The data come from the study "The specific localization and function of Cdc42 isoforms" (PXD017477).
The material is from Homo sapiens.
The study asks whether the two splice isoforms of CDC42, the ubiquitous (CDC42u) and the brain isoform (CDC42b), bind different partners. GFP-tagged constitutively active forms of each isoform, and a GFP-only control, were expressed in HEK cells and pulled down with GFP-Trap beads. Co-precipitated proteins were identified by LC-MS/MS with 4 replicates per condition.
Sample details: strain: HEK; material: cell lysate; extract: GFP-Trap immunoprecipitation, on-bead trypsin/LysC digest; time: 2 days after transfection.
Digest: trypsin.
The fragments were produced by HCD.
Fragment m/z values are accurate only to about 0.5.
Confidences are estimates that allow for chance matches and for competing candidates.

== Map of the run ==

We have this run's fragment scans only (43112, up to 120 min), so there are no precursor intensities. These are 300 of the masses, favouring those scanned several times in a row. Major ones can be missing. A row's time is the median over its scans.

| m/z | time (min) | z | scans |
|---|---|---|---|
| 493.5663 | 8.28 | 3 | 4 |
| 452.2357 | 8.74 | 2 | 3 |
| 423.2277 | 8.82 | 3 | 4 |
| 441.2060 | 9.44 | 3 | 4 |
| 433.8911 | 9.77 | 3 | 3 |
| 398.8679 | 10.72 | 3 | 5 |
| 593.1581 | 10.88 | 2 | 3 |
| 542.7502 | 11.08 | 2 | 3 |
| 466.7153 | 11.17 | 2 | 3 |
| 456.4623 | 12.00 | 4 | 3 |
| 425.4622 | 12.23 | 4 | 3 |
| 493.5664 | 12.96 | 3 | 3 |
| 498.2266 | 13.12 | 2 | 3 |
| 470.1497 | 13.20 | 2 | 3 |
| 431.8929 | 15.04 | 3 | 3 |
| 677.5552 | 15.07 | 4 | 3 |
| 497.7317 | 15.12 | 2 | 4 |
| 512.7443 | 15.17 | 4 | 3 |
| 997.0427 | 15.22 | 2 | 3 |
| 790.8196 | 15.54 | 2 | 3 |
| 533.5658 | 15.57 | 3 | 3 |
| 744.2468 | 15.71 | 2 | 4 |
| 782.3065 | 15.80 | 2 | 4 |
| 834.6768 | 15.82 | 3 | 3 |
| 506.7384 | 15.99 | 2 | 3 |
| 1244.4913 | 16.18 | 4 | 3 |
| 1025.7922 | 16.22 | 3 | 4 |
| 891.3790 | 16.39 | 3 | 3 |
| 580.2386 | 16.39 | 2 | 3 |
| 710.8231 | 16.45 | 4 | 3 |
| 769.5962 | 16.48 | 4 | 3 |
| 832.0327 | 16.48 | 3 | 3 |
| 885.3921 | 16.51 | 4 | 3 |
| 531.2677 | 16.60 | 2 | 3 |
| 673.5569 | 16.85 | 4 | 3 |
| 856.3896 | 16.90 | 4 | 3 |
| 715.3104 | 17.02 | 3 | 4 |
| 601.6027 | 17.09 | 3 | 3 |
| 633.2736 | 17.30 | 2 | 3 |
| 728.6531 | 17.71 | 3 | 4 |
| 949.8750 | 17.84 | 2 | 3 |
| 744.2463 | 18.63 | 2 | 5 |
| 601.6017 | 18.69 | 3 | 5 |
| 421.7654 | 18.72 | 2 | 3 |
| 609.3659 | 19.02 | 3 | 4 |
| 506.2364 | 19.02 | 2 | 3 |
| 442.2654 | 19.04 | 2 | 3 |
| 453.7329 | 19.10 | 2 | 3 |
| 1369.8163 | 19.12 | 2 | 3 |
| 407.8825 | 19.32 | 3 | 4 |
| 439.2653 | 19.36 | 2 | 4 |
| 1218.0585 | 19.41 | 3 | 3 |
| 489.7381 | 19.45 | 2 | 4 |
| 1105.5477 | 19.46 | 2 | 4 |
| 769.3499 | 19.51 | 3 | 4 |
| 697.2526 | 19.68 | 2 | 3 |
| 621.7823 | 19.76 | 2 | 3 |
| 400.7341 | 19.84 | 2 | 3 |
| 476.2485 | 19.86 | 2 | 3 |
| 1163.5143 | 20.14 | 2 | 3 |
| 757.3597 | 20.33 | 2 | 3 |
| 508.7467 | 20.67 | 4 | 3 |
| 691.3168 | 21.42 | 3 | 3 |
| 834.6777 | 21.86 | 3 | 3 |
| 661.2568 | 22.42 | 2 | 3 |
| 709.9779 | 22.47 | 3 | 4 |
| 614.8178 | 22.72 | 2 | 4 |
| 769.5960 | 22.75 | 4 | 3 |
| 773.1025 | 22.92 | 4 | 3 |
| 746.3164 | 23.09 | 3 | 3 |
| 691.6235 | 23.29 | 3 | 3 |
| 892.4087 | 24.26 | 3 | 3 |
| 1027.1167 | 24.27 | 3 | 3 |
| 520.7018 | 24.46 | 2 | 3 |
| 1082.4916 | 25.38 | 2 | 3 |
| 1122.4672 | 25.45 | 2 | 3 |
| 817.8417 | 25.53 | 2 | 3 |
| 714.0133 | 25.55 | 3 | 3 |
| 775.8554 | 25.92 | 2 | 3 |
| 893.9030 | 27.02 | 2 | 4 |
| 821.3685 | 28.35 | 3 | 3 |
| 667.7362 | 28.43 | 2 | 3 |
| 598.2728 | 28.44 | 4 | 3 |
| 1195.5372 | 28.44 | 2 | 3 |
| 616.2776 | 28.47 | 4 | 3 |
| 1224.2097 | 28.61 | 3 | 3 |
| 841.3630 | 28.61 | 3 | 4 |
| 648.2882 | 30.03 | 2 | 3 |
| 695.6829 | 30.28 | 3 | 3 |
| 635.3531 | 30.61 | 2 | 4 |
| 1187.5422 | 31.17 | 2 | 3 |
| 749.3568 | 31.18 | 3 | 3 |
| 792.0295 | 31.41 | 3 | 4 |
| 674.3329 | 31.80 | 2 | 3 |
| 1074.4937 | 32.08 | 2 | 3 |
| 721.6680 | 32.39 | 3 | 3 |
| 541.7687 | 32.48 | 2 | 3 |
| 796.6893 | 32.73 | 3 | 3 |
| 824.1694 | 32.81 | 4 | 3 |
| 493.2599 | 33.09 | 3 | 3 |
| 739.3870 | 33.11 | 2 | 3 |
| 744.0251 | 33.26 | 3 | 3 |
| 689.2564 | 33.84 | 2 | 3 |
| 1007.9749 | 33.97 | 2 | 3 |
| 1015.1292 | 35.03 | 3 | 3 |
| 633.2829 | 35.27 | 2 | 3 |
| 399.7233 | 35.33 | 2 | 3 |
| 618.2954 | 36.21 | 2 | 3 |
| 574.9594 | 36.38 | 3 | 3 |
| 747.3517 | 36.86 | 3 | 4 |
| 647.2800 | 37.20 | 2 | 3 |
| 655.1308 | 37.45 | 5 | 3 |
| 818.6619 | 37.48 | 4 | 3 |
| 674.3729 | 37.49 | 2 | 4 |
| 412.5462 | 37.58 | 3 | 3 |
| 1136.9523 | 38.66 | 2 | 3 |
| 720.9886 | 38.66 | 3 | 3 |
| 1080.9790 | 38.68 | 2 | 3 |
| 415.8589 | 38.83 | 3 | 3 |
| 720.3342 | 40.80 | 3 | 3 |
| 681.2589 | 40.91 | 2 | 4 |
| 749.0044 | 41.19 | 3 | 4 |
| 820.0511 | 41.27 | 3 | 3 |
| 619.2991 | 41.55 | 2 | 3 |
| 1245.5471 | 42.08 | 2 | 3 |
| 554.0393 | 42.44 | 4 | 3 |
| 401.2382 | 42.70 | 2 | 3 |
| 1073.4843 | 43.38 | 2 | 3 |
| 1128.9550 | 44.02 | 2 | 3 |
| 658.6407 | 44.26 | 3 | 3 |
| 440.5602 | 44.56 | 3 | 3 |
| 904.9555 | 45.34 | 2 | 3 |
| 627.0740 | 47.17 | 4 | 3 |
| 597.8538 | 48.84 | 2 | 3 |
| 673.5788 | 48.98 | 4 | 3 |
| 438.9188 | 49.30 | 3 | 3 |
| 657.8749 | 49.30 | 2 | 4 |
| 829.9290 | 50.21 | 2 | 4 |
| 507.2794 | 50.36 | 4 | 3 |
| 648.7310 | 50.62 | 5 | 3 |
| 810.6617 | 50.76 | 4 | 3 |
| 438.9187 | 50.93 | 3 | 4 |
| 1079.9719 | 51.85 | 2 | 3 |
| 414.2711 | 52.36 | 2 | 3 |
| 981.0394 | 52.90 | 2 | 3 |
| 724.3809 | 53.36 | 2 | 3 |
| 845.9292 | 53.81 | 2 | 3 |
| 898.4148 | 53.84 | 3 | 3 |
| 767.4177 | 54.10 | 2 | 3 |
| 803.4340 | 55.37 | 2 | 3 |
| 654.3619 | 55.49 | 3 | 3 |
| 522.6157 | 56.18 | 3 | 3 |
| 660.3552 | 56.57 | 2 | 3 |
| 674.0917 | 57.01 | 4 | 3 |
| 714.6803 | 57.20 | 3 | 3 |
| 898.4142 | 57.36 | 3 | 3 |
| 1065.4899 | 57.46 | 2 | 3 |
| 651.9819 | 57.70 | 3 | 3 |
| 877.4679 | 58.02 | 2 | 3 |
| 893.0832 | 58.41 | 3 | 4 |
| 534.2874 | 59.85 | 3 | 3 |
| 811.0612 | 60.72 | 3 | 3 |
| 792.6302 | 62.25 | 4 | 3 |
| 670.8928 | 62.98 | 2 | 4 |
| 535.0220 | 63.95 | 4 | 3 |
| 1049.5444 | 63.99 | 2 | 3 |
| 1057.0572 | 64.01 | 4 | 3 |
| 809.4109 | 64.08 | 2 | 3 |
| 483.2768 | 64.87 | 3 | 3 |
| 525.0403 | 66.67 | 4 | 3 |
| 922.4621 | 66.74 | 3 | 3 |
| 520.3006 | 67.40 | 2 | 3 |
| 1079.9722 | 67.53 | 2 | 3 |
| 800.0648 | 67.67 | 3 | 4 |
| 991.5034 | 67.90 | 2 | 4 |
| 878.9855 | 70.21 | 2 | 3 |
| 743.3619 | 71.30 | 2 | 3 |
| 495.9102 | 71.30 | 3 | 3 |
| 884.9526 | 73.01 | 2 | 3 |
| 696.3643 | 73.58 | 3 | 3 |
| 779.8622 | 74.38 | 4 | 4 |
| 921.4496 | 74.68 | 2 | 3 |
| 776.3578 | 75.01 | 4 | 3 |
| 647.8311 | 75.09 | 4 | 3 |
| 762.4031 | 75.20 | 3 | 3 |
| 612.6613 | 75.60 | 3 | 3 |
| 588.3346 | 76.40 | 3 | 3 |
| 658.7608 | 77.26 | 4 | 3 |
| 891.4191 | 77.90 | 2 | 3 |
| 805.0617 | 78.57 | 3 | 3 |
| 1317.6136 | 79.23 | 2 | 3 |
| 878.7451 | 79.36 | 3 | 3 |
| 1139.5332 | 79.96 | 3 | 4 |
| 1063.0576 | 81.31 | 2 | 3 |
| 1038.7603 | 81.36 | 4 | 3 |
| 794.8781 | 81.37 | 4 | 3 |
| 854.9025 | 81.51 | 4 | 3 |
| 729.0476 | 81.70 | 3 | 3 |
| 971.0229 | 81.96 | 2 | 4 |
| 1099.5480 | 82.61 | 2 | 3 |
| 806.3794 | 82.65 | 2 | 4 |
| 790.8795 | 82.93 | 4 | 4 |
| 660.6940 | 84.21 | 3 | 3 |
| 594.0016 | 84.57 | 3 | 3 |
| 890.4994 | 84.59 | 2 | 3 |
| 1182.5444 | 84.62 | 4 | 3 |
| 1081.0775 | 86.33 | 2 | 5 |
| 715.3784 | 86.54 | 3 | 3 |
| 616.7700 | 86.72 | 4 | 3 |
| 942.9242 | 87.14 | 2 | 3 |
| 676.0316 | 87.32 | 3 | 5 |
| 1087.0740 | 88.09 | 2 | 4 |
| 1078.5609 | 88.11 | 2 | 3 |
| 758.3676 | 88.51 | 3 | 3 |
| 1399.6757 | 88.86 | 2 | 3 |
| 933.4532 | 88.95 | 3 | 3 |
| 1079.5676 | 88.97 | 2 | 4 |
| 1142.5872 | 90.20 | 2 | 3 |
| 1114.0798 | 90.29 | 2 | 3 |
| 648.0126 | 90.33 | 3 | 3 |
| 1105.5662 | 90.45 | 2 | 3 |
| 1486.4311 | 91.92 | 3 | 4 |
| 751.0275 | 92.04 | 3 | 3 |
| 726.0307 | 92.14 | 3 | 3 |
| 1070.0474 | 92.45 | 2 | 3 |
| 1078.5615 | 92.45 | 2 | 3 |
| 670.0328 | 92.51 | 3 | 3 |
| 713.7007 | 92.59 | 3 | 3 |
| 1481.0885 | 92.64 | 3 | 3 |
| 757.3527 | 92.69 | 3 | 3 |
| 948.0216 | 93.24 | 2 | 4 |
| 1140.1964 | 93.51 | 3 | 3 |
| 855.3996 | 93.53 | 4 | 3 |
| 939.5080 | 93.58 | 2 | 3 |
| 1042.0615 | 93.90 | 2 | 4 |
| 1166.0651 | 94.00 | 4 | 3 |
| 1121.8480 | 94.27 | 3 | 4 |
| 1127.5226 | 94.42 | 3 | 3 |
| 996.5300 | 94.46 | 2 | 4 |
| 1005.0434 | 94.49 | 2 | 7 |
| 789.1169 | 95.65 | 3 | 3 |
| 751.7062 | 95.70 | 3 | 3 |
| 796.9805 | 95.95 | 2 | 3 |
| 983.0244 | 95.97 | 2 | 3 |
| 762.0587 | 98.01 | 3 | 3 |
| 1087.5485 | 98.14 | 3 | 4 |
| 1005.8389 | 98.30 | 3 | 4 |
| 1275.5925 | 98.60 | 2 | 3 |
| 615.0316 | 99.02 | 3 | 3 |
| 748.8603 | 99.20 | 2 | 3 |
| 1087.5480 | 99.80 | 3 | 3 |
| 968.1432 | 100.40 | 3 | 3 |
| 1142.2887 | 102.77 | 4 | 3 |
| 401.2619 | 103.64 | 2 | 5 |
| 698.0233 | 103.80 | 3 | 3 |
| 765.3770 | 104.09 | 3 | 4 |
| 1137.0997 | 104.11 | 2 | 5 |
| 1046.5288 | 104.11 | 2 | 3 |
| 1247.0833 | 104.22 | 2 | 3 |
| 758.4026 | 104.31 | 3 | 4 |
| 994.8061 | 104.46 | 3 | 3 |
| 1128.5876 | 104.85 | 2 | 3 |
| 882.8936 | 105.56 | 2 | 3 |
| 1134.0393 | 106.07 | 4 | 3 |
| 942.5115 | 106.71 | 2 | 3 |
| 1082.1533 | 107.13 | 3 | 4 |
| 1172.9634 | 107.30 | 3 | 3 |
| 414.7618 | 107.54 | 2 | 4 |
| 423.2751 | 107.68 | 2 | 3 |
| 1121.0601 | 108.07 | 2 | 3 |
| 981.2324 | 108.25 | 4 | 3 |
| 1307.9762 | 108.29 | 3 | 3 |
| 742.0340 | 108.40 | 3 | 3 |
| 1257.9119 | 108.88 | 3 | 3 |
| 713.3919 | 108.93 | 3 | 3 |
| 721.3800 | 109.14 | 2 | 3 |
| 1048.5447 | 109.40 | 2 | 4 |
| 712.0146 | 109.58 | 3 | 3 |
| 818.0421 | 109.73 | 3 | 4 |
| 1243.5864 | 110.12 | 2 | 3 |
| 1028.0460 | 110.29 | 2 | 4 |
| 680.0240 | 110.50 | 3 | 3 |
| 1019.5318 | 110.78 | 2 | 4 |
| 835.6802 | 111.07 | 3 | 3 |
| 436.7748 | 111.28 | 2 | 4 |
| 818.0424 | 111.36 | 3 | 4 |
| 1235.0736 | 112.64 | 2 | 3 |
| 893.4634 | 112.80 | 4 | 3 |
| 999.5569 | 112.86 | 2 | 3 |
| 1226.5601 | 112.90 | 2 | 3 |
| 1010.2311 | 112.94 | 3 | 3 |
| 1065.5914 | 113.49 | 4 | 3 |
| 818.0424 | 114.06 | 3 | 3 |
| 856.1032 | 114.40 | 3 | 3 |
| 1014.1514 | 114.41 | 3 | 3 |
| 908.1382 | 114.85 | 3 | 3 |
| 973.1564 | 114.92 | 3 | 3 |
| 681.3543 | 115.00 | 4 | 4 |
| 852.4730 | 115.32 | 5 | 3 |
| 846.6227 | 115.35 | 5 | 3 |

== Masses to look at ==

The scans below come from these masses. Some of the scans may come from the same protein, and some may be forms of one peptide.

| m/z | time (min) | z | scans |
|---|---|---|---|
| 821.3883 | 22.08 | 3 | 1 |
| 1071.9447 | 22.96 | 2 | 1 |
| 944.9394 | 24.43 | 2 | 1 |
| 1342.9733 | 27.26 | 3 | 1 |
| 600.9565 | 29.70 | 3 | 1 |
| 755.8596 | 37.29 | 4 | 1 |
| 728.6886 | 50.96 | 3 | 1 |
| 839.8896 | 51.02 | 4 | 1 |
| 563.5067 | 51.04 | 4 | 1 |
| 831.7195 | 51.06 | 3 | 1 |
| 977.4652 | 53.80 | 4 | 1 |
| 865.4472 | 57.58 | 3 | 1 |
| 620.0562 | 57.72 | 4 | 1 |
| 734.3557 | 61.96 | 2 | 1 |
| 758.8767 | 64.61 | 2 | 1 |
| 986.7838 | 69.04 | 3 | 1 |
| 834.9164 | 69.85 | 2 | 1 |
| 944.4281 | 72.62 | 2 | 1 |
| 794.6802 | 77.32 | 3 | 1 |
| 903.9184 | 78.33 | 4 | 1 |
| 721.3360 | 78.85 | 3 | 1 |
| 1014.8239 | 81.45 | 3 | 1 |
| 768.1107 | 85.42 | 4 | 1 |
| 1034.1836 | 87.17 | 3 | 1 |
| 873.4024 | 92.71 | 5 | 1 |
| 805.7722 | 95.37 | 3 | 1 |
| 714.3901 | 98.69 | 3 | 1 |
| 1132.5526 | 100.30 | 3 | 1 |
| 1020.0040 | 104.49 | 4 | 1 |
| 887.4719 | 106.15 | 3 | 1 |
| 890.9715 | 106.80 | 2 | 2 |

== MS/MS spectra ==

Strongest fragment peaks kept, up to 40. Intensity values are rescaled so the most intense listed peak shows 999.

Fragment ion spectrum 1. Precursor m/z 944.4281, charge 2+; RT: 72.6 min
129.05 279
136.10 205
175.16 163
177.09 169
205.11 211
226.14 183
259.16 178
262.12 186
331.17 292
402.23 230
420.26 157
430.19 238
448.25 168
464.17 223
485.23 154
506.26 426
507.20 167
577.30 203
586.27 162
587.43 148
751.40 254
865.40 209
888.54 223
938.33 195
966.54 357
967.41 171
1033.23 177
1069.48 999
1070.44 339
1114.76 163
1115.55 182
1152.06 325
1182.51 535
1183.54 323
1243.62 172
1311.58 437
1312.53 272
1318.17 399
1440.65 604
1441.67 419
Peptide matches:
* GFGSVEELCTNSSLGMEK (90%)
From: DNA excision repair protein ERCC-6-like (ERCC6L, Q2NKX8)
Ion assignments: 129.05 = y1-H2O; 177.09 = a2; 205.11 = b2; 259.16 = y2-NH3; 262.12 = b3; 331.17 = b4-H2O; 420.26 = a5; 430.19 = b5-H2O; 448.25 = b5; 464.17 = y4; 577.30 = b6 or y5; 751.40 = y7; 865.40 = y8; 966.54 = y9; 967.41 = y9 13C; 1069.48 = y10; 1070.44 = y10 13C; 1182.51 = y11; 1183.54 = y11 13C; 1311.58 = y12; 1312.53 = y12 13C; 1440.65 = y13; 1441.67 = y13 13C

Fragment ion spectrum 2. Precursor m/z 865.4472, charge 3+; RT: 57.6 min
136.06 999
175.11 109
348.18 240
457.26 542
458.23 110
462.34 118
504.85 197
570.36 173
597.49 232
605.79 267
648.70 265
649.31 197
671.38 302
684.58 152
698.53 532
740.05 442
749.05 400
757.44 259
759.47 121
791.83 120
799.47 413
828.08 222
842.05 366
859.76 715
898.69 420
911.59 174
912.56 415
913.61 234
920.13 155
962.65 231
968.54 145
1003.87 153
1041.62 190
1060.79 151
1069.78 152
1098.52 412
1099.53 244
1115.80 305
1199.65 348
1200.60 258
Peptide matches:
* RAVTTLDGHGGQCVTWLQTLPQGR (90%)
From: Guanine nucleotide-binding protein subunit beta-like protein 1 (GNB1L, Q9BYB4)
Ion assignments: 175.11 = y1; 457.26 = y4; 458.23 = y4 13C; 504.85 = b10^2; 570.36 = y5; 597.49 = b12^2; 648.70 = b13^2; 671.38 = y6; 698.53 = b14^2; 749.05 = b15^2; 757.44 = b7; 799.47 = y7; 842.05 = b16^2; 859.76 = parent-H2O^3; 898.69 = b17^2; 912.56 = y8; 913.61 = y8 13C; 962.65 = b18^2; 1060.79 = b20-H2O^2; 1069.78 = b20^2; 1098.52 = y9; 1099.53 = y9 13C; 1199.65 = y10; 1200.60 = y10 13C

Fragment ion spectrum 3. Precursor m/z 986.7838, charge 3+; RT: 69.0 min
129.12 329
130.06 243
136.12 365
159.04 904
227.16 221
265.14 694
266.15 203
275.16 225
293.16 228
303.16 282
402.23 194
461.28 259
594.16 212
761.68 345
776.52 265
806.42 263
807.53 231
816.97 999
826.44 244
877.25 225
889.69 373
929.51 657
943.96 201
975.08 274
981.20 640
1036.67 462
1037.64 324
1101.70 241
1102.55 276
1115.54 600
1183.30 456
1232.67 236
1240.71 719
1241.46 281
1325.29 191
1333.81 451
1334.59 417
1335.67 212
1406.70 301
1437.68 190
Peptide matches:
* EYWDYESHVVEWGNQDDYQLVRK (99%)
From: Casein kinase II subunit alpha (CSNK2A1, P68400) (or a close relative)
Ion assignments: 129.12 = y1-H2O; 136.12 = immonium Y; 159.04 = immonium W; 265.14 = a2; 275.16 = b2-H2O; 293.16 = b2; 303.16 = y2; 402.23 = y3; 461.28 = y7^2 or b3-H2O; 594.16 = b4; 761.68 = y12^2; 806.42 = y6; 889.69 = y21^3; 943.96 = y22^3; 1036.67 = y8; 1037.64 = y8 13C; 1101.70 = y18^2; 1183.30 = y19^2; 1240.71 = y20^2; 1333.81 = y21^2; 1406.70 = b22^2; 1437.68 = b11

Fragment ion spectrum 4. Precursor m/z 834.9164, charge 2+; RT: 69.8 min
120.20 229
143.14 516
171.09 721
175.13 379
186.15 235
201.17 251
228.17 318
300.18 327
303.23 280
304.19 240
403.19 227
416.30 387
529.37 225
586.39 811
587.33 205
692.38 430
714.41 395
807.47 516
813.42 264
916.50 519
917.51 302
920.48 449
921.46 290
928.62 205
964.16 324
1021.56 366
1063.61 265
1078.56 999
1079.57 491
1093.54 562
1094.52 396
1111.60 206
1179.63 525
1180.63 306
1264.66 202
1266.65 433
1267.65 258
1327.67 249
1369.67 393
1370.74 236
Peptide matches:
* VAECSTGTLDYILQR (90%)
From: Alpha-ketoglutarate-dependent dioxygenase FTO (FTO, Q9C0B1)
Ion assignments: 143.14 = a2; 171.09 = b2; 175.13 = y1; 300.18 = b3; 303.23 = y2; 403.19 = b4; 416.30 = y3; 529.37 = y4; 692.38 = y5; 807.47 = y6; 920.48 = y7; 921.46 = y7 13C; 1021.56 = y8; 1078.56 = y9; 1079.57 = y9 13C; 1179.63 = y10; 1180.63 = y10 13C; 1266.65 = y11; 1267.65 = y11 13C; 1369.67 = y12; 1370.74 = y12 13C

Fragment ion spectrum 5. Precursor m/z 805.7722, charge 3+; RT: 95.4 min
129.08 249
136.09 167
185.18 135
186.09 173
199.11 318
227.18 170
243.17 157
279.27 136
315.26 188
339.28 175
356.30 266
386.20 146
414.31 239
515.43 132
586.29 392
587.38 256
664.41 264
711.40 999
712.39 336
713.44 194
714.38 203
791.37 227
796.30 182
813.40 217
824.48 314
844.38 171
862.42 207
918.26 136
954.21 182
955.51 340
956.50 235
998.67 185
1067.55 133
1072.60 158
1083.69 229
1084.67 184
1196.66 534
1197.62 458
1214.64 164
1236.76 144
Peptide matches:
* KSGYEVPTPIQMQMIPVGLLGR isolated at M+1 (90%)
From: Probable ATP-dependent RNA helicase DDX59 (DDX59, Q5T1V6)
Ion assignments: 136.09 = immonium Y; 199.11 = b2-NH3; 356.30 = y7^2; 515.43 = y5; 664.41 = b6; 711.40 = y7; 712.39 = y7 13C; 796.30 = b14^2; 824.48 = y8; 844.38 = b8-H2O; 862.42 = b8; 955.51 = y9; 956.50 = y9 13C; 1072.60 = b10; 1083.69 = y10; 1084.67 = y10 13C; 1214.64 = y11

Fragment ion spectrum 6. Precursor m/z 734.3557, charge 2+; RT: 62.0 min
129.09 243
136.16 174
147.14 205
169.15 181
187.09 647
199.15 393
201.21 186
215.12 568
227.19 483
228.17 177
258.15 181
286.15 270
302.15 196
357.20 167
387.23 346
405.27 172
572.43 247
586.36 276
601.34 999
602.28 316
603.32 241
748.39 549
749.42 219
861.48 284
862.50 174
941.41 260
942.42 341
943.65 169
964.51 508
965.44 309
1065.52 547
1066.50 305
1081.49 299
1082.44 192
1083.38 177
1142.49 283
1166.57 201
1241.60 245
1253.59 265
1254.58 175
Peptide matches:
* VDSTTCLFPVEEK (90%)
From: Glutamine--fructose-6-phosphate aminotransferase [isomerizing] 1 (GFPT1, Q06210)
Ion assignments: 129.09 = y1-H2O; 147.14 = y1; 187.09 = a2; 215.12 = b2; 258.15 = y2-H2O; 302.15 = b3; 387.23 = y3-H2O; 405.27 = y3; 601.34 = y5; 602.28 = y5 13C; 748.39 = y6; 749.42 = y6 13C; 861.48 = y7; 862.50 = y7 13C; 964.51 = y8; 965.44 = y8 13C; 1065.52 = y9; 1066.50 = y9 13C; 1166.57 = y10; 1253.59 = y11; 1254.58 = y11 13C

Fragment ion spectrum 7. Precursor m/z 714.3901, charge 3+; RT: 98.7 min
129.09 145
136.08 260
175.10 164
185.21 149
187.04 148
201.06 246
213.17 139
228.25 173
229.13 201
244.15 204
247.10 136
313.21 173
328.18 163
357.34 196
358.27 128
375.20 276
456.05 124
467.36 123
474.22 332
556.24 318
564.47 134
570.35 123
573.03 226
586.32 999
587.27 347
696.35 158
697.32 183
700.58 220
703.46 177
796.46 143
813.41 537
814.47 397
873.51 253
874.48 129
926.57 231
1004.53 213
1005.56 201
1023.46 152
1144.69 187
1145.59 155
Peptide matches: unassigned

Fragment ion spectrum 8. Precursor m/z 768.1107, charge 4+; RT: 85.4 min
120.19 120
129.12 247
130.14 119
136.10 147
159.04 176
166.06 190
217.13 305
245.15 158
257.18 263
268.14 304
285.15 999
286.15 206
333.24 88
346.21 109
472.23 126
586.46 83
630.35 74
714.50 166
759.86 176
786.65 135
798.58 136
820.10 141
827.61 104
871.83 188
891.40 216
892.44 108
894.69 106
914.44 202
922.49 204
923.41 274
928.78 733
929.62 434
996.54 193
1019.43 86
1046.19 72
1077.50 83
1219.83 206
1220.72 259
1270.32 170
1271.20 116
Peptide matches:
* FHPFTPCIAVADKDSICFWDWEKGEK (90%)
From: Regulatory-associated protein of mTOR (RPTOR, Q8N122)
Ion assignments: 120.19 = immonium F; 129.12 = y1-H2O; 159.04 = immonium W; 257.18 = a2; 285.15 = b2; 333.24 = y3; 472.23 = b8^2; 630.35 = b5; 714.50 = b13^2; 827.61 = b21^3; 871.83 = b16^2; 891.40 = y7; 892.44 = y7 13C; 914.44 = b17-H2O^2; 923.41 = b17^2; 996.54 = b9-H2O; 1019.43 = y17-H2O^2; 1077.50 = y8; 1220.72 = y21^2

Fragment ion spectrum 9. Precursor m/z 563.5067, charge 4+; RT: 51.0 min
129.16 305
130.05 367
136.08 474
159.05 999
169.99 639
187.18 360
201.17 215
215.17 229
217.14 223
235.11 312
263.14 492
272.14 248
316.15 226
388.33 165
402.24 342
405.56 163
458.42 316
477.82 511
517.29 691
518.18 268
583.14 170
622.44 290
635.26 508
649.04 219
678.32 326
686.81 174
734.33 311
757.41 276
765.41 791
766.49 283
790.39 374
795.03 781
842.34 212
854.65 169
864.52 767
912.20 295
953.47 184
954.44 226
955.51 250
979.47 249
Peptide matches:
* WELDDSSEKHAYSWDINR (90%)
From: Nuclear pore complex protein Nup133 (NUP133, Q8WUM0)
Ion assignments: 136.08 = immonium Y; 159.05 = immonium W; 215.17 = b3^2; 272.14 = y2-NH3; 316.15 = b2; 402.24 = y3; 517.29 = y4; 518.18 = y4 13C; 790.39 = y6; 854.65 = y14^2; 912.20 = y15^2; 953.47 = y7

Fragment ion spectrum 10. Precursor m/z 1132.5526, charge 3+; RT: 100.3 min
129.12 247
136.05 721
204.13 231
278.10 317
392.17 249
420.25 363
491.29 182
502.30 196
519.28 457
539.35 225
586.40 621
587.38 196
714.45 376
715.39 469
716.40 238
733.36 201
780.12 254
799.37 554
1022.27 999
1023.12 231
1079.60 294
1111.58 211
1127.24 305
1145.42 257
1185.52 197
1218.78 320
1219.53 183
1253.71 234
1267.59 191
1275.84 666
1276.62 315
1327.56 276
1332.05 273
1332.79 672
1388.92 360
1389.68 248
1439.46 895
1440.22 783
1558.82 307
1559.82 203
Peptide matches:
* AAYNVTLLNFMDPQKMPYLKEEPYFGMGK (99%)
From: Alpha-ketoglutarate-dependent dioxygenase FTO (FTO, Q9C0B1)
Ion assignments: 129.12 = y1-H2O; 136.05 = immonium Y; 204.13 = y2; 278.10 = a3; 392.17 = y4; 420.25 = b4; 491.29 = a5; 502.30 = b5-NH3; 519.28 = b5; 539.35 = y5; 715.39 = b7-H2O; 733.36 = b7; 780.12 = y13^2; 799.37 = y7; 1022.27 = y17^2; 1079.60 = y18^2 or a10; 1145.42 = y19^2; 1185.52 = y10; 1218.78 = y20^2; 1275.84 = y21^2; 1332.05 = y22^2; 1388.92 = y23^2; 1439.46 = y24^2; 1558.82 = y13; 1559.82 = y13 13C

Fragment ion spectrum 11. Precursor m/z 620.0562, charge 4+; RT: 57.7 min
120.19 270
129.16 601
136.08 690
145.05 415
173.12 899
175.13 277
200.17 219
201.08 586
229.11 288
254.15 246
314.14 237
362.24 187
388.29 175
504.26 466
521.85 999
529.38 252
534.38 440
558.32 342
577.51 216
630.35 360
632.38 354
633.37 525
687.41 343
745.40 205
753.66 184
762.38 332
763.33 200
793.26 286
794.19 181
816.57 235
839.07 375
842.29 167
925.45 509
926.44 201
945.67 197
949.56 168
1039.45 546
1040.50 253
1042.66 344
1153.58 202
Peptide matches:
* ATVECVKDQFGFINYEVGDSKK (90%)
From: Cold shock domain-containing protein E1 (CSDE1, O75534)
Ion assignments: 120.19 = immonium F; 129.16 = y1-H2O; 136.08 = immonium Y; 145.05 = a2; 173.12 = b2; 254.15 = b3-H2O; 362.24 = y3; 504.26 = b5; 534.38 = y5; 633.37 = y6; 745.40 = y7-NH3; 762.38 = y7; 763.33 = y7 13C; 816.57 = y14^2; 925.45 = y8; 926.44 = y8 13C; 1039.45 = y9; 1040.50 = y9 13C

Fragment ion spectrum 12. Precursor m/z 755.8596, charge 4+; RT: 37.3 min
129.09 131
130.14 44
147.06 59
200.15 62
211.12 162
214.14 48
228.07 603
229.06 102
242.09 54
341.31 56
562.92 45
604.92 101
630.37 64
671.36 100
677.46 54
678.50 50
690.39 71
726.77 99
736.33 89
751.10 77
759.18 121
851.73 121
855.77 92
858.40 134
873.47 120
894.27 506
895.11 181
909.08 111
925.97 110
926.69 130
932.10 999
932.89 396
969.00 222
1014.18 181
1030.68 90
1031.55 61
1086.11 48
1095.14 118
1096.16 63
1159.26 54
Peptide matches:
* VQIDTFKENENGEYTEHLHSASCQIK (90%)
From: Alpha-globin transcription factor CP2 (TFCP2, Q12800)
Ion assignments: 129.09 = y1-H2O; 147.06 = y1; 200.15 = a2; 211.12 = b2-NH3; 228.07 = b2; 242.09 = y2-H2O; 341.31 = b3; 677.46 = y12^2; 736.33 = y7; 759.18 = y13^2; 851.73 = y15^2; 855.77 = y22^3; 873.47 = y8; 894.27 = y23^3; 909.08 = y16^2; 932.10 = y24^3; 1030.68 = y18^2; 1086.11 = y19-H2O^2; 1095.14 = y19^2; 1159.26 = y20^2

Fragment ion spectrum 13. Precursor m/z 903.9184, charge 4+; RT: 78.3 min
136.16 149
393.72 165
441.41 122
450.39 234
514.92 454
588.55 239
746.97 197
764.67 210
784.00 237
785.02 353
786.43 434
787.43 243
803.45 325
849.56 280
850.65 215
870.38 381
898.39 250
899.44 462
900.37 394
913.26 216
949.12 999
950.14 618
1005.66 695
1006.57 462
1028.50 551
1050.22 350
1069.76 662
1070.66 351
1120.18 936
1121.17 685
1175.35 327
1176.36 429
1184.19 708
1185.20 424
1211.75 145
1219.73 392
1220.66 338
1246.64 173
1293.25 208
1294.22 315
Peptide matches:
* QRETEAALEFAQTQLAEQGEESRECLTEMER (90%)
From: Glucose-induced degradation protein 8 homolog (GID8, Q9NWU2)
Ion assignments: 393.72 = b7^2; 441.41 = y7^2 or b8-H2O^2; 450.39 = b8^2; 514.92 = b9^2; 588.55 = b10^2; 746.97 = y19^3; 785.02 = y13^2; 786.43 = b7; 787.43 = b7 13C; 913.26 = y15^2; 949.12 = y16^2; 1005.66 = y17^2; 1028.50 = b9; 1069.76 = y18^2; 1120.18 = y19^2; 1184.19 = y20^2; 1219.73 = y21^2; 1246.64 = b11; 1293.25 = y22^2 or b23-H2O^2

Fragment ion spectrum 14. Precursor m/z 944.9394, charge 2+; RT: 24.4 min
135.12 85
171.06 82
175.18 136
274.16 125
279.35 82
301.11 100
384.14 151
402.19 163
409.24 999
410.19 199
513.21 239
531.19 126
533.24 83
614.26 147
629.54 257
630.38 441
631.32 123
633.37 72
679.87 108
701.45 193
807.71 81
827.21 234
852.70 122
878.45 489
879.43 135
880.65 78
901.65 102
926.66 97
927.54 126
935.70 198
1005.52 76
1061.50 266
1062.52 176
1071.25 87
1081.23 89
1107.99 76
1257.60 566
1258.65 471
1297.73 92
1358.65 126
Peptide matches:
* [+42.0106]-SGGGTETPVGCEAAPGGGSKK (90%)
From: Biogenesis of lysosome-related organelles complex 1 subunit 5 (BLOC1S5, Q8TDH9)
Ion assignments: 301.11 = b4; 384.14 = b5-H2O; 402.19 = b5; 513.21 = b6-H2O; 531.19 = b6; 533.24 = y6; 614.26 = b7-H2O; 629.54 = y14^2; 630.38 = y7; 631.32 = y7 13C; 679.87 = y15^2; 701.45 = y8; 901.65 = y10; 1061.50 = y12; 1062.52 = y12 13C; 1257.60 = y14; 1258.65 = y14 13C; 1358.65 = y15

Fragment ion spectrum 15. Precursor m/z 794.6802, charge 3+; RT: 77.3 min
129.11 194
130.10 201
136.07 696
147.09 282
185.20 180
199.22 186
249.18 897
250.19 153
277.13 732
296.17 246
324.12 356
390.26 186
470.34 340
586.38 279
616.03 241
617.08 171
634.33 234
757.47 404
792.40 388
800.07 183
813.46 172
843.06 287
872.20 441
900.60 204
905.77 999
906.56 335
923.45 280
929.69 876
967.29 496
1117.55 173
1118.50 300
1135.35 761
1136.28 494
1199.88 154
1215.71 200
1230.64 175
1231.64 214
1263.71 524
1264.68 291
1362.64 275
Peptide matches: unassigned

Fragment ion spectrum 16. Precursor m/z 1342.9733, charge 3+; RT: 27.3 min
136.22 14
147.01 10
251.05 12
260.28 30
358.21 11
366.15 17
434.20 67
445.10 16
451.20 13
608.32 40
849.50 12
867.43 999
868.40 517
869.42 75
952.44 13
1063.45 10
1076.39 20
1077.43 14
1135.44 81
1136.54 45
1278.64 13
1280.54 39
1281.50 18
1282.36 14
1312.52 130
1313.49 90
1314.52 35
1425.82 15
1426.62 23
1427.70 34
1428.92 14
Peptide matches: not identified

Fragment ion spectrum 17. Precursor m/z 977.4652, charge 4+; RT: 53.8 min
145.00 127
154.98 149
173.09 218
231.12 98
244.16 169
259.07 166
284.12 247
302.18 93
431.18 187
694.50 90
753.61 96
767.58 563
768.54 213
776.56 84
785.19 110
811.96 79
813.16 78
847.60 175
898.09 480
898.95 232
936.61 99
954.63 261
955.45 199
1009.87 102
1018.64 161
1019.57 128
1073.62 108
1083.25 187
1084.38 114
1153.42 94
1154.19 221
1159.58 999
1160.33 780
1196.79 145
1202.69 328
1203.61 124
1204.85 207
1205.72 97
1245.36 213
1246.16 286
Peptide matches:
* ATEEPEDVRSEAALDQEQITAAYSVEHNQLEAHPK isolated at M+1 (50%)
* ATEEPEDVR[+0.9840]SEAALDQEQITAAYSVEHNQLEAHPK (30%)
From: Protein PRRC2C (PRRC2C, Q9Y520), if the peptide is right
Ion assignments (best match): 145.00 = a2; 154.98 = b2-H2O; 173.09 = b2; 244.16 = y2; 284.12 = b3-H2O; 302.18 = b3; 431.18 = b4; 694.50 = y6; 776.56 = y13^2; 811.96 = y14^2; 847.60 = y15^2; 898.09 = y16^2; 936.61 = y8; 954.63 = y17^2; 1018.64 = y18^2; 1073.62 = y9; 1083.25 = y19^2; 1159.58 = y31^3; 1202.69 = y10; 1203.61 = y10 13C; 1204.85 = y21^2; 1245.36 = y33^3

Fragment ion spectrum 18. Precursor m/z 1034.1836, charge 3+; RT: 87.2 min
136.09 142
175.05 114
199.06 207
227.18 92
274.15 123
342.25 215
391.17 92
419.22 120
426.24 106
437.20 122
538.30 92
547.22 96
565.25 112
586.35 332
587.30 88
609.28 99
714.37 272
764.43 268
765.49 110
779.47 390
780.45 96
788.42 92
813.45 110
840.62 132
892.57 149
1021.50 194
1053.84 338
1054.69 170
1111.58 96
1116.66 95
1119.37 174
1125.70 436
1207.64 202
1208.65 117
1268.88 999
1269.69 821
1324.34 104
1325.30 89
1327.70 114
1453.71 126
Peptide matches:
* GDTYQPAMMPSASHGPPTLGNLLPGAIPGPR (90%)
From: Isoform 2 of AP-4 complex accessory subunit Tepsin (TEPSIN, Q96N21-2)
Ion assignments: 136.09 = immonium Y; 175.05 = y1; 274.15 = b3; 419.22 = b4-H2O; 426.24 = y4; 437.20 = b4; 547.22 = b5-H2O; 565.25 = b5; 764.43 = y8; 765.49 = y8 13C; 1053.84 = y22^2; 1119.37 = y23^2; 1268.88 = y26^2

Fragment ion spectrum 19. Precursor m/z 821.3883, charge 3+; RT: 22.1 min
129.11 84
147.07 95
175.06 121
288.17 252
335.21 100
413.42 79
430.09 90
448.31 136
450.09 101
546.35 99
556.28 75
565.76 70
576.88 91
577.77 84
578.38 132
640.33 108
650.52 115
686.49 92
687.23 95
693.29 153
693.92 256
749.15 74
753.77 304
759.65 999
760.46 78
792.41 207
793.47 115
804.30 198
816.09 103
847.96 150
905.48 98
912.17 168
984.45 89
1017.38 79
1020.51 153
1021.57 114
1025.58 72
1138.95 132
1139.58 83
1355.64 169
Peptide matches:
* ADPENIKSEGDGTQDIVDKSSEK (99%)
From: Telomere-associated protein RIF1 (RIF1, Q5UIP0)
Ion assignments: 129.11 = y1-H2O; 147.07 = y1; 450.09 = y4; 578.38 = y5; 640.33 = b6; 693.29 = y6; 753.77 = y21-H2O^3 or y21-NH3^3; 759.65 = y21^3; 792.41 = y7; 793.47 = y7 13C; 804.30 = y15^2; 847.96 = y16^2; 905.48 = y8; 912.17 = y17^2; 984.45 = b9; 1020.51 = y9; 1021.57 = y9 13C; 1025.58 = y19^2; 1138.95 = y21^2

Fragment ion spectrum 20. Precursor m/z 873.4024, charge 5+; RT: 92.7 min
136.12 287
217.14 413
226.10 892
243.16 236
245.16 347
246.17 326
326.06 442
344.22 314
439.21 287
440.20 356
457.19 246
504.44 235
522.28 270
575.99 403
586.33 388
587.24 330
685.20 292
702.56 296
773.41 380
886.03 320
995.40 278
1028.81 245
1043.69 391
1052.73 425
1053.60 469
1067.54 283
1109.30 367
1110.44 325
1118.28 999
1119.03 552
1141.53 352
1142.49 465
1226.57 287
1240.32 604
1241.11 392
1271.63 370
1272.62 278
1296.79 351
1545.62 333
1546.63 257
Peptide matches:
* RHPLFSDVDWENLQHQTMPFIPQPDDETDTSYFEAR isolated at M+1 (80%)
* RHPLFSDVDWEN[+0.9840]LQHQTMPFIPQPDDETDTSYFEAR (5%)
From: Serine/threonine-protein kinase greatwall (MASTL, Q96GX5)
Ion assignments (best match): 136.12 = immonium Y; 326.06 = b5^2; 504.44 = b4; 522.28 = y4; 685.20 = y5; 773.41 = y13^2; 886.03 = y15^2; 1052.73 = b17^2; 1067.54 = b9; 1118.28 = b18^2; 1226.57 = b31^3; 1240.32 = b20^2; 1296.79 = b21^2; 1545.62 = y13; 1546.63 = y13 13C

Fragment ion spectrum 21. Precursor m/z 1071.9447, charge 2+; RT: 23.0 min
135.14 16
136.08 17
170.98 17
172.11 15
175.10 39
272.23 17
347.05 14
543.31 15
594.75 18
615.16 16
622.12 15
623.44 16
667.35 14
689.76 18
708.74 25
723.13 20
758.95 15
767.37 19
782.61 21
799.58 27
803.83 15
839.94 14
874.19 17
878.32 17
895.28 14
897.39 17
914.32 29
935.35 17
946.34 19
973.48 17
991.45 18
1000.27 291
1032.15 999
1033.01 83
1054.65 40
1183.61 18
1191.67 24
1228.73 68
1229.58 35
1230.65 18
Peptide matches: unassigned

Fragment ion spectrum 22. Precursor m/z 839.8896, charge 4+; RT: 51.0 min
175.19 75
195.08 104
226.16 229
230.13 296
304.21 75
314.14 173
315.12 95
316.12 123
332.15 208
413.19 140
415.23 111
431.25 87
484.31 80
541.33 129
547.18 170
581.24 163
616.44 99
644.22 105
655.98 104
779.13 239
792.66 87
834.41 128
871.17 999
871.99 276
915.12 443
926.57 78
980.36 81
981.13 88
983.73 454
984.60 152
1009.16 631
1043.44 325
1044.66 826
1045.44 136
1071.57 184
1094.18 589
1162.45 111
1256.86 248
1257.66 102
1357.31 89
Peptide matches:
* TQPSMVSNPGSCSDPQPSPEMKPHSYLDAIR (90%)
From: E3 ubiquitin-protein ligase makorin-2 (MKRN2, Q9H000)
Ion assignments: 175.19 = y1; 230.13 = b2; 581.24 = y15^3; 644.22 = b6; 779.13 = y13^2; 871.17 = y15^2; 983.73 = y17^2; 1043.44 = y29^3; 1071.57 = y9; 1256.86 = y23^2; 1357.31 = y25^2

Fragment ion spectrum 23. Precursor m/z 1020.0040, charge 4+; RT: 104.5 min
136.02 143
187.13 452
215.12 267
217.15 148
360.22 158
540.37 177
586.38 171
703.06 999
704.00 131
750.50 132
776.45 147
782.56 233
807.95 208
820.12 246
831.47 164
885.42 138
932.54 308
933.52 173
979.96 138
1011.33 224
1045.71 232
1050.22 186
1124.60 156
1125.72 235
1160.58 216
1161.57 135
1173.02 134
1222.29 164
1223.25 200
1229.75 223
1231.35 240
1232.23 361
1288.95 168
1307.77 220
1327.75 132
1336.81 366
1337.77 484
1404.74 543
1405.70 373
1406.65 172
Peptide matches:
* TLPADQKPECRPYWEKDDASMPLPFDLTDIVSELR isolated at M+1 (90%)
From: Alpha-ketoglutarate-dependent dioxygenase FTO (FTO, Q9C0B1)
Ion assignments: 136.02 = immonium Y; 187.13 = a2; 215.12 = b2; 586.38 = y5-NH3; 703.06 = y12^2; 750.50 = b13^2; 807.95 = y14^2; 831.47 = y7; 932.54 = y8; 933.52 = y8 13C; 1011.33 = b26^3; 1045.71 = y9; 1160.58 = y10; 1161.57 = y10 13C; 1288.95 = y22^2; 1307.77 = y11; 1327.75 = b23-H2O^2; 1336.81 = b23^2 or b12; 1404.74 = y12; 1405.70 = y12 13C

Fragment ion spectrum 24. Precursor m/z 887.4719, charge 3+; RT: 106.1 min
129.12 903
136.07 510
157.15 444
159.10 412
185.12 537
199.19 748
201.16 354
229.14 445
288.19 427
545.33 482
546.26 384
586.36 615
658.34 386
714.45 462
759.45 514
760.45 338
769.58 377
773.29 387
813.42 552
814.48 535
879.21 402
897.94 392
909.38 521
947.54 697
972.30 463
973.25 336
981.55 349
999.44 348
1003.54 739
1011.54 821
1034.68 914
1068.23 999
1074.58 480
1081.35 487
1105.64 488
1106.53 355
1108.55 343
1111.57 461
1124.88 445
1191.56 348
Peptide matches:
* AINNSFAPEKLQELAFQTIQEIR (90%)
From: DNA replication ATP-dependent helicase/nuclease DNA2 (DNA2, P51530)
Ion assignments: 157.15 = a2 or y1-H2O; 185.12 = b2; 288.19 = y2; 545.33 = y4; 658.34 = y5; 759.45 = y6; 972.30 = y16^2; 1034.68 = y8; 1081.35 = y18^2; 1105.64 = y9; 1106.53 = y9 13C; 1124.88 = y19^2

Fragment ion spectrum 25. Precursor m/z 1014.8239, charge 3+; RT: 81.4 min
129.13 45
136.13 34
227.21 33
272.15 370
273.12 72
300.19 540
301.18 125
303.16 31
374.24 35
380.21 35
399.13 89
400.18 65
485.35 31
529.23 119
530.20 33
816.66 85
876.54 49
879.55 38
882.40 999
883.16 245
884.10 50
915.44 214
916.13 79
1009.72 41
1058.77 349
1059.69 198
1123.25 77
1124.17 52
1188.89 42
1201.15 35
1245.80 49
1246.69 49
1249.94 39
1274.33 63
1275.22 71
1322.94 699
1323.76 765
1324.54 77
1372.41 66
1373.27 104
Peptide matches:
* WIVPGGGMEPEEEPGGAAVREVYEEAGVK (90%)
From: Diphosphoinositol polyphosphate phosphohydrolase 3-alpha (NUDT10, Q8NFP7) (or a close relative)
Ion assignments: 129.13 = y1-H2O; 136.13 = immonium Y; 272.15 = a2; 300.19 = b2; 303.16 = y3; 374.24 = y4; 399.13 = b3; 485.35 = y5-H2O; 816.66 = y16^2; 882.40 = y26^3; 915.44 = y27^3; 1058.77 = y20^2; 1123.25 = y21^2; 1188.89 = y22^2; 1245.80 = y24^2; 1274.33 = y25^2; 1322.94 = y26^2; 1372.41 = y27^2

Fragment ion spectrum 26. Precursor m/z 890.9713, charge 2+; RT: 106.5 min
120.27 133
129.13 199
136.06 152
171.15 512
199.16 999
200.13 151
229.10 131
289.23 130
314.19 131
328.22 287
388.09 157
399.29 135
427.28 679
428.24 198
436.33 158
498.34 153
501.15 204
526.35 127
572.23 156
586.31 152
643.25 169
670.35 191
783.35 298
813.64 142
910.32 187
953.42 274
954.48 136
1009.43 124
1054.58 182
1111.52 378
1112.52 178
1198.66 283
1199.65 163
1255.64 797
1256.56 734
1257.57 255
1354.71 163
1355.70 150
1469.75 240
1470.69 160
Peptide matches:
* VVLDVGSGTGILCMFAAK (90%)
From: Protein arginine N-methyltransferase 1 (PRMT1, Q99873)
Ion assignments: 120.27 = immonium F; 129.13 = y1-H2O; 171.15 = a2; 199.16 = b2; 289.23 = y3; 399.29 = a4; 427.28 = b4; 428.24 = b4 13C; 436.33 = y4; 498.34 = a5; 526.35 = b5; 670.35 = y6 or b7; 783.35 = y7; 953.42 = y9; 954.48 = y9 13C; 1054.58 = y10; 1111.52 = y11; 1112.52 = y11 13C; 1198.66 = y12; 1199.65 = y12 13C; 1255.64 = y13; 1256.56 = y13 13C; 1354.71 = y14; 1355.70 = y14 13C; 1469.75 = y15; 1470.69 = y15 13C

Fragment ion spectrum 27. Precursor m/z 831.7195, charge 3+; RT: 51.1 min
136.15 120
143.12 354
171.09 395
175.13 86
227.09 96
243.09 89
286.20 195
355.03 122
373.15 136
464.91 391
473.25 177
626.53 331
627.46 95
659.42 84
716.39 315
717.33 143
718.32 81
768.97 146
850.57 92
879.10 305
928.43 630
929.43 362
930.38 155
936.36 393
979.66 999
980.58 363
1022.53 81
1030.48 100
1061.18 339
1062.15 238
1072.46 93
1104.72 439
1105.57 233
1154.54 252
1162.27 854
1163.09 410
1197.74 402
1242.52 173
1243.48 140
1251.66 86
Peptide matches:
* VADSYSNGYREPPEPDGWAGGLR (99%)
From: OTU domain-containing protein 7B (OTUD7B, Q6GQQ9)
Ion assignments: 136.15 = immonium Y; 143.12 = a2; 171.09 = b2; 175.13 = y1; 286.20 = b3; 373.15 = b4; 464.91 = y9^2; 473.25 = y5; 626.53 = y12^2; 659.42 = y6; 716.39 = y7; 717.33 = y7 13C; 768.97 = y14^2; 850.57 = y15^2; 879.10 = y16^2; 928.43 = y9; 929.43 = y9 13C; 936.36 = y17^2; 979.66 = y18^2; 1061.18 = y19^2; 1104.72 = y20^2; 1154.54 = y11; 1162.27 = y21^2; 1197.74 = y22^2; 1242.52 = b11; 1243.48 = b11 13C; 1251.66 = y12

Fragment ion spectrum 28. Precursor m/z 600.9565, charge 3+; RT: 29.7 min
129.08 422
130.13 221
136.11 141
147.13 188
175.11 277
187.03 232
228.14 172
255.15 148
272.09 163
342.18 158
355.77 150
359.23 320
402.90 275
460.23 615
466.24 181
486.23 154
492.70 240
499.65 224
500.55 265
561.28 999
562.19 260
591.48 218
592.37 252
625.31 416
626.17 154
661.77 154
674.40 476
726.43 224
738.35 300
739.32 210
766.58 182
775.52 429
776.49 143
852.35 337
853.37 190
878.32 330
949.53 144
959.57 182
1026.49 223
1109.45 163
Peptide matches:
* AAHTEDINACTLTTSPR (90%)
From: RAF proto-oncogene serine/threonine-protein kinase (RAF1, P04049)
Ion assignments: 175.11 = y1; 255.15 = y2-NH3; 272.09 = y2; 342.18 = y3-NH3; 359.23 = y3; 460.23 = y4; 466.24 = y9-H2O^2; 561.28 = y5; 562.19 = y5 13C; 625.31 = b6; 626.17 = b6 13C; 674.40 = y6; 738.35 = b7; 775.52 = y7; 776.49 = y7 13C; 852.35 = b8; 853.37 = b8 13C; 878.32 = y8; 949.53 = y9; 1026.49 = b10; 1109.45 = b11-H2O

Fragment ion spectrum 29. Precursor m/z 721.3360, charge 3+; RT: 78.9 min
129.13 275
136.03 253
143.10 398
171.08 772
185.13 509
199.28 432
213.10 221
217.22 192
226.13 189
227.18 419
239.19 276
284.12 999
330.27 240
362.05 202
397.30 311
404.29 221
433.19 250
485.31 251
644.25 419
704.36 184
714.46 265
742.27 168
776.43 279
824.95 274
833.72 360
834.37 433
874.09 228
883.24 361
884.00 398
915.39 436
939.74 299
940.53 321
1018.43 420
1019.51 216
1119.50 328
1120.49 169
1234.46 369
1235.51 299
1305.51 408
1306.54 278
Peptide matches:
* VAILVDDMADTCGTICHAADK (90%)
From: Ribose-phosphate pyrophosphokinase 1 (PRPS1, P60891) (or a close relative)
Ion assignments: 129.13 = y1-H2O; 143.10 = a2; 171.08 = b2; 199.28 = b4^2; 284.12 = b3; 397.30 = b4; 404.29 = y4; 644.25 = y6; 776.43 = y15^2; 824.95 = y16-H2O^2; 833.72 = y16^2; 883.24 = y17^2; 915.39 = y9; 939.74 = y18^2; 1018.43 = y10; 1019.51 = y10 13C; 1119.50 = y11; 1120.49 = y11 13C; 1234.46 = y12; 1235.51 = y12 13C; 1305.51 = y13; 1306.54 = y13 13C

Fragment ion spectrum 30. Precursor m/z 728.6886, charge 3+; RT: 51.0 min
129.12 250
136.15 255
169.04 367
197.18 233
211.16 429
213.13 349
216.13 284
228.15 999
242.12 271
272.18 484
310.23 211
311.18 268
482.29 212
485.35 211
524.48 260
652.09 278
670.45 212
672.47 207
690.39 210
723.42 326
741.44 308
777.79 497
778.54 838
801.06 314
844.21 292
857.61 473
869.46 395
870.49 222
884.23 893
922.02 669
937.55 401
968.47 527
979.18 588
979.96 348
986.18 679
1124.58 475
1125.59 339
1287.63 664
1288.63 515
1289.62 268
Peptide matches:
* VQSCPDPAVYGVVQSGDHIGR (90%)
From: (E3-independent) E2 ubiquitin-conjugating enzyme (UBE2O, Q9C0C9)
Ion assignments: 136.15 = immonium Y; 211.16 = b2-NH3; 228.15 = b2; 242.12 = y4^2; 482.29 = y4; 741.44 = y7; 777.79 = y15^2; 869.46 = y8; 870.49 = y8 13C; 884.23 = y17^2; 968.47 = y9; 979.18 = y19^2; 1124.58 = y11; 1125.59 = y11 13C; 1287.63 = y12; 1288.63 = y12 13C

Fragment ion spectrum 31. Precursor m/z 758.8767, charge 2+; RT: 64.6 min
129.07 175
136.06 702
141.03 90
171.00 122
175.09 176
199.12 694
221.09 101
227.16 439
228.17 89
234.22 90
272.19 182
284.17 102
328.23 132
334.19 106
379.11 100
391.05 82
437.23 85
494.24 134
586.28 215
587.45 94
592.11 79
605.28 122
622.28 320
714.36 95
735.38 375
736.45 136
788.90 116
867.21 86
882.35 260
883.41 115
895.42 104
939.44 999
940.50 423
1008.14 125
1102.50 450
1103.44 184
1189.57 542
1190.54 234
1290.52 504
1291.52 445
Peptide matches:
* LLTSYGFIQCSER (90%)
From: Cold shock domain-containing protein E1 (CSDE1, O75534)
Ion assignments: 136.06 = immonium Y; 175.09 = y1; 199.12 = a2; 227.16 = b2; 328.23 = b3; 391.05 = y3; 494.24 = y4; 586.28 = y10-H2O^2; 605.28 = y5-NH3; 622.28 = y5; 735.38 = y6; 736.45 = y6 13C; 882.35 = y7; 883.41 = y7 13C; 895.42 = b8; 939.44 = y8; 940.50 = y8 13C; 1102.50 = y9; 1103.44 = y9 13C; 1189.57 = y10; 1190.54 = y10 13C; 1290.52 = y11; 1291.52 = y11 13C

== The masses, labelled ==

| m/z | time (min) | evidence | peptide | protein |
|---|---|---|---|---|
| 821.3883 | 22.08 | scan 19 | ADPENIKSEGDGTQDIVDKSSEK | RIF1 |
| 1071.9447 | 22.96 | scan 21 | unknown | - |
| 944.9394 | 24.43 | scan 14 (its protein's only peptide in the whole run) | [+42.0106]-SGGGTETPVGCEAAPGGGSKK | BLOC1S5 (rests on one peptide) |
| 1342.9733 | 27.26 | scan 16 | unknown | - |
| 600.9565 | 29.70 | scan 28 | AAHTEDINACTLTTSPR | RAF1 |
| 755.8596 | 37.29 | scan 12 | VQIDTFKENENGEYTEHLHSASCQIK | TFCP2 |
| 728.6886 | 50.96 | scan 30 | VQSCPDPAVYGVVQSGDHIGR | UBE2O |
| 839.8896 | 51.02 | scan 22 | TQPSMVSNPGSCSDPQPSPEMKPHSYLDAIR | MKRN2 |
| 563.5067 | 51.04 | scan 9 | WELDDSSEKHAYSWDINR | NUP133 |
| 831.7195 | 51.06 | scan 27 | VADSYSNGYREPPEPDGWAGGLR | OTUD7B |
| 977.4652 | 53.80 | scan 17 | ATEEPEDVRSEAALDQEQITAAYSVEHNQLEAHPK isolated at M+1 (uncertain) | PRRC2C, if the peptide is right |
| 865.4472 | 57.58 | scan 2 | RAVTTLDGHGGQCVTWLQTLPQGR | GNB1L |
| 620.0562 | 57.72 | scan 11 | ATVECVKDQFGFINYEVGDSKK | CSDE1 |
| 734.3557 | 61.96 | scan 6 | VDSTTCLFPVEEK | GFPT1 |
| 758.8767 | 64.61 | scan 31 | LLTSYGFIQCSER | CSDE1 |
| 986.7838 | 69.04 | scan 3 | EYWDYESHVVEWGNQDDYQLVRK | CSNK2A1 (or a close relative) |
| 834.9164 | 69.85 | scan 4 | VAECSTGTLDYILQR | FTO |
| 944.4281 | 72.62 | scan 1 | GFGSVEELCTNSSLGMEK | ERCC6L |
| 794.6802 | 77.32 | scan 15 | unknown | - |
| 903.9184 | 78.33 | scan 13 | QRETEAALEFAQTQLAEQGEESRECLTEMER | GID8 |
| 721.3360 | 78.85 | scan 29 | VAILVDDMADTCGTICHAADK | PRPS1 (or a close relative) |
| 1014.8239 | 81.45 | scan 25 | WIVPGGGMEPEEEPGGAAVREVYEEAGVK | NUDT10 (or a close relative) |
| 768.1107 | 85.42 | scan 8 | FHPFTPCIAVADKDSICFWDWEKGEK | RPTOR |
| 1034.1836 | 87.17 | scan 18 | GDTYQPAMMPSASHGPPTLGNLLPGAIPGPR | TEPSIN |
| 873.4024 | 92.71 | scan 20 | RHPLFSDVDWENLQHQTMPFIPQPDDETDTSYFEAR isolated at M+1 (uncertain) | MASTL |
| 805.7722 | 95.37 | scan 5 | KSGYEVPTPIQMQMIPVGLLGR isolated at M+1 | DDX59 |
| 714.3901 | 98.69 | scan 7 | unknown | - |
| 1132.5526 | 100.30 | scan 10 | AAYNVTLLNFMDPQKMPYLKEEPYFGMGK | FTO |
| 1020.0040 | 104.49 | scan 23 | TLPADQKPECRPYWEKDDASMPLPFDLTDIVSELR isolated at M+1 | FTO |
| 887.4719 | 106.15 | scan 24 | AINNSFAPEKLQELAFQTIQEIR | DNA2 |
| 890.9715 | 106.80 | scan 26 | VVLDVGSGTGILCMFAAK | PRMT1 |

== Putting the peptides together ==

- Scans 4, 10 and 23: 3 peptides of Alpha-ketoglutarate-dependent dioxygenase FTO (FTO, Q9C0B1). These scans cover residues 197-225, 323-337 and 463-497 of its 505 residues.
- Scans 11 and 31: 2 peptides of Cold shock domain-containing protein E1 (CSDE1, O75534). These scans cover residues 33-45 and 676-697 of its 798 residues.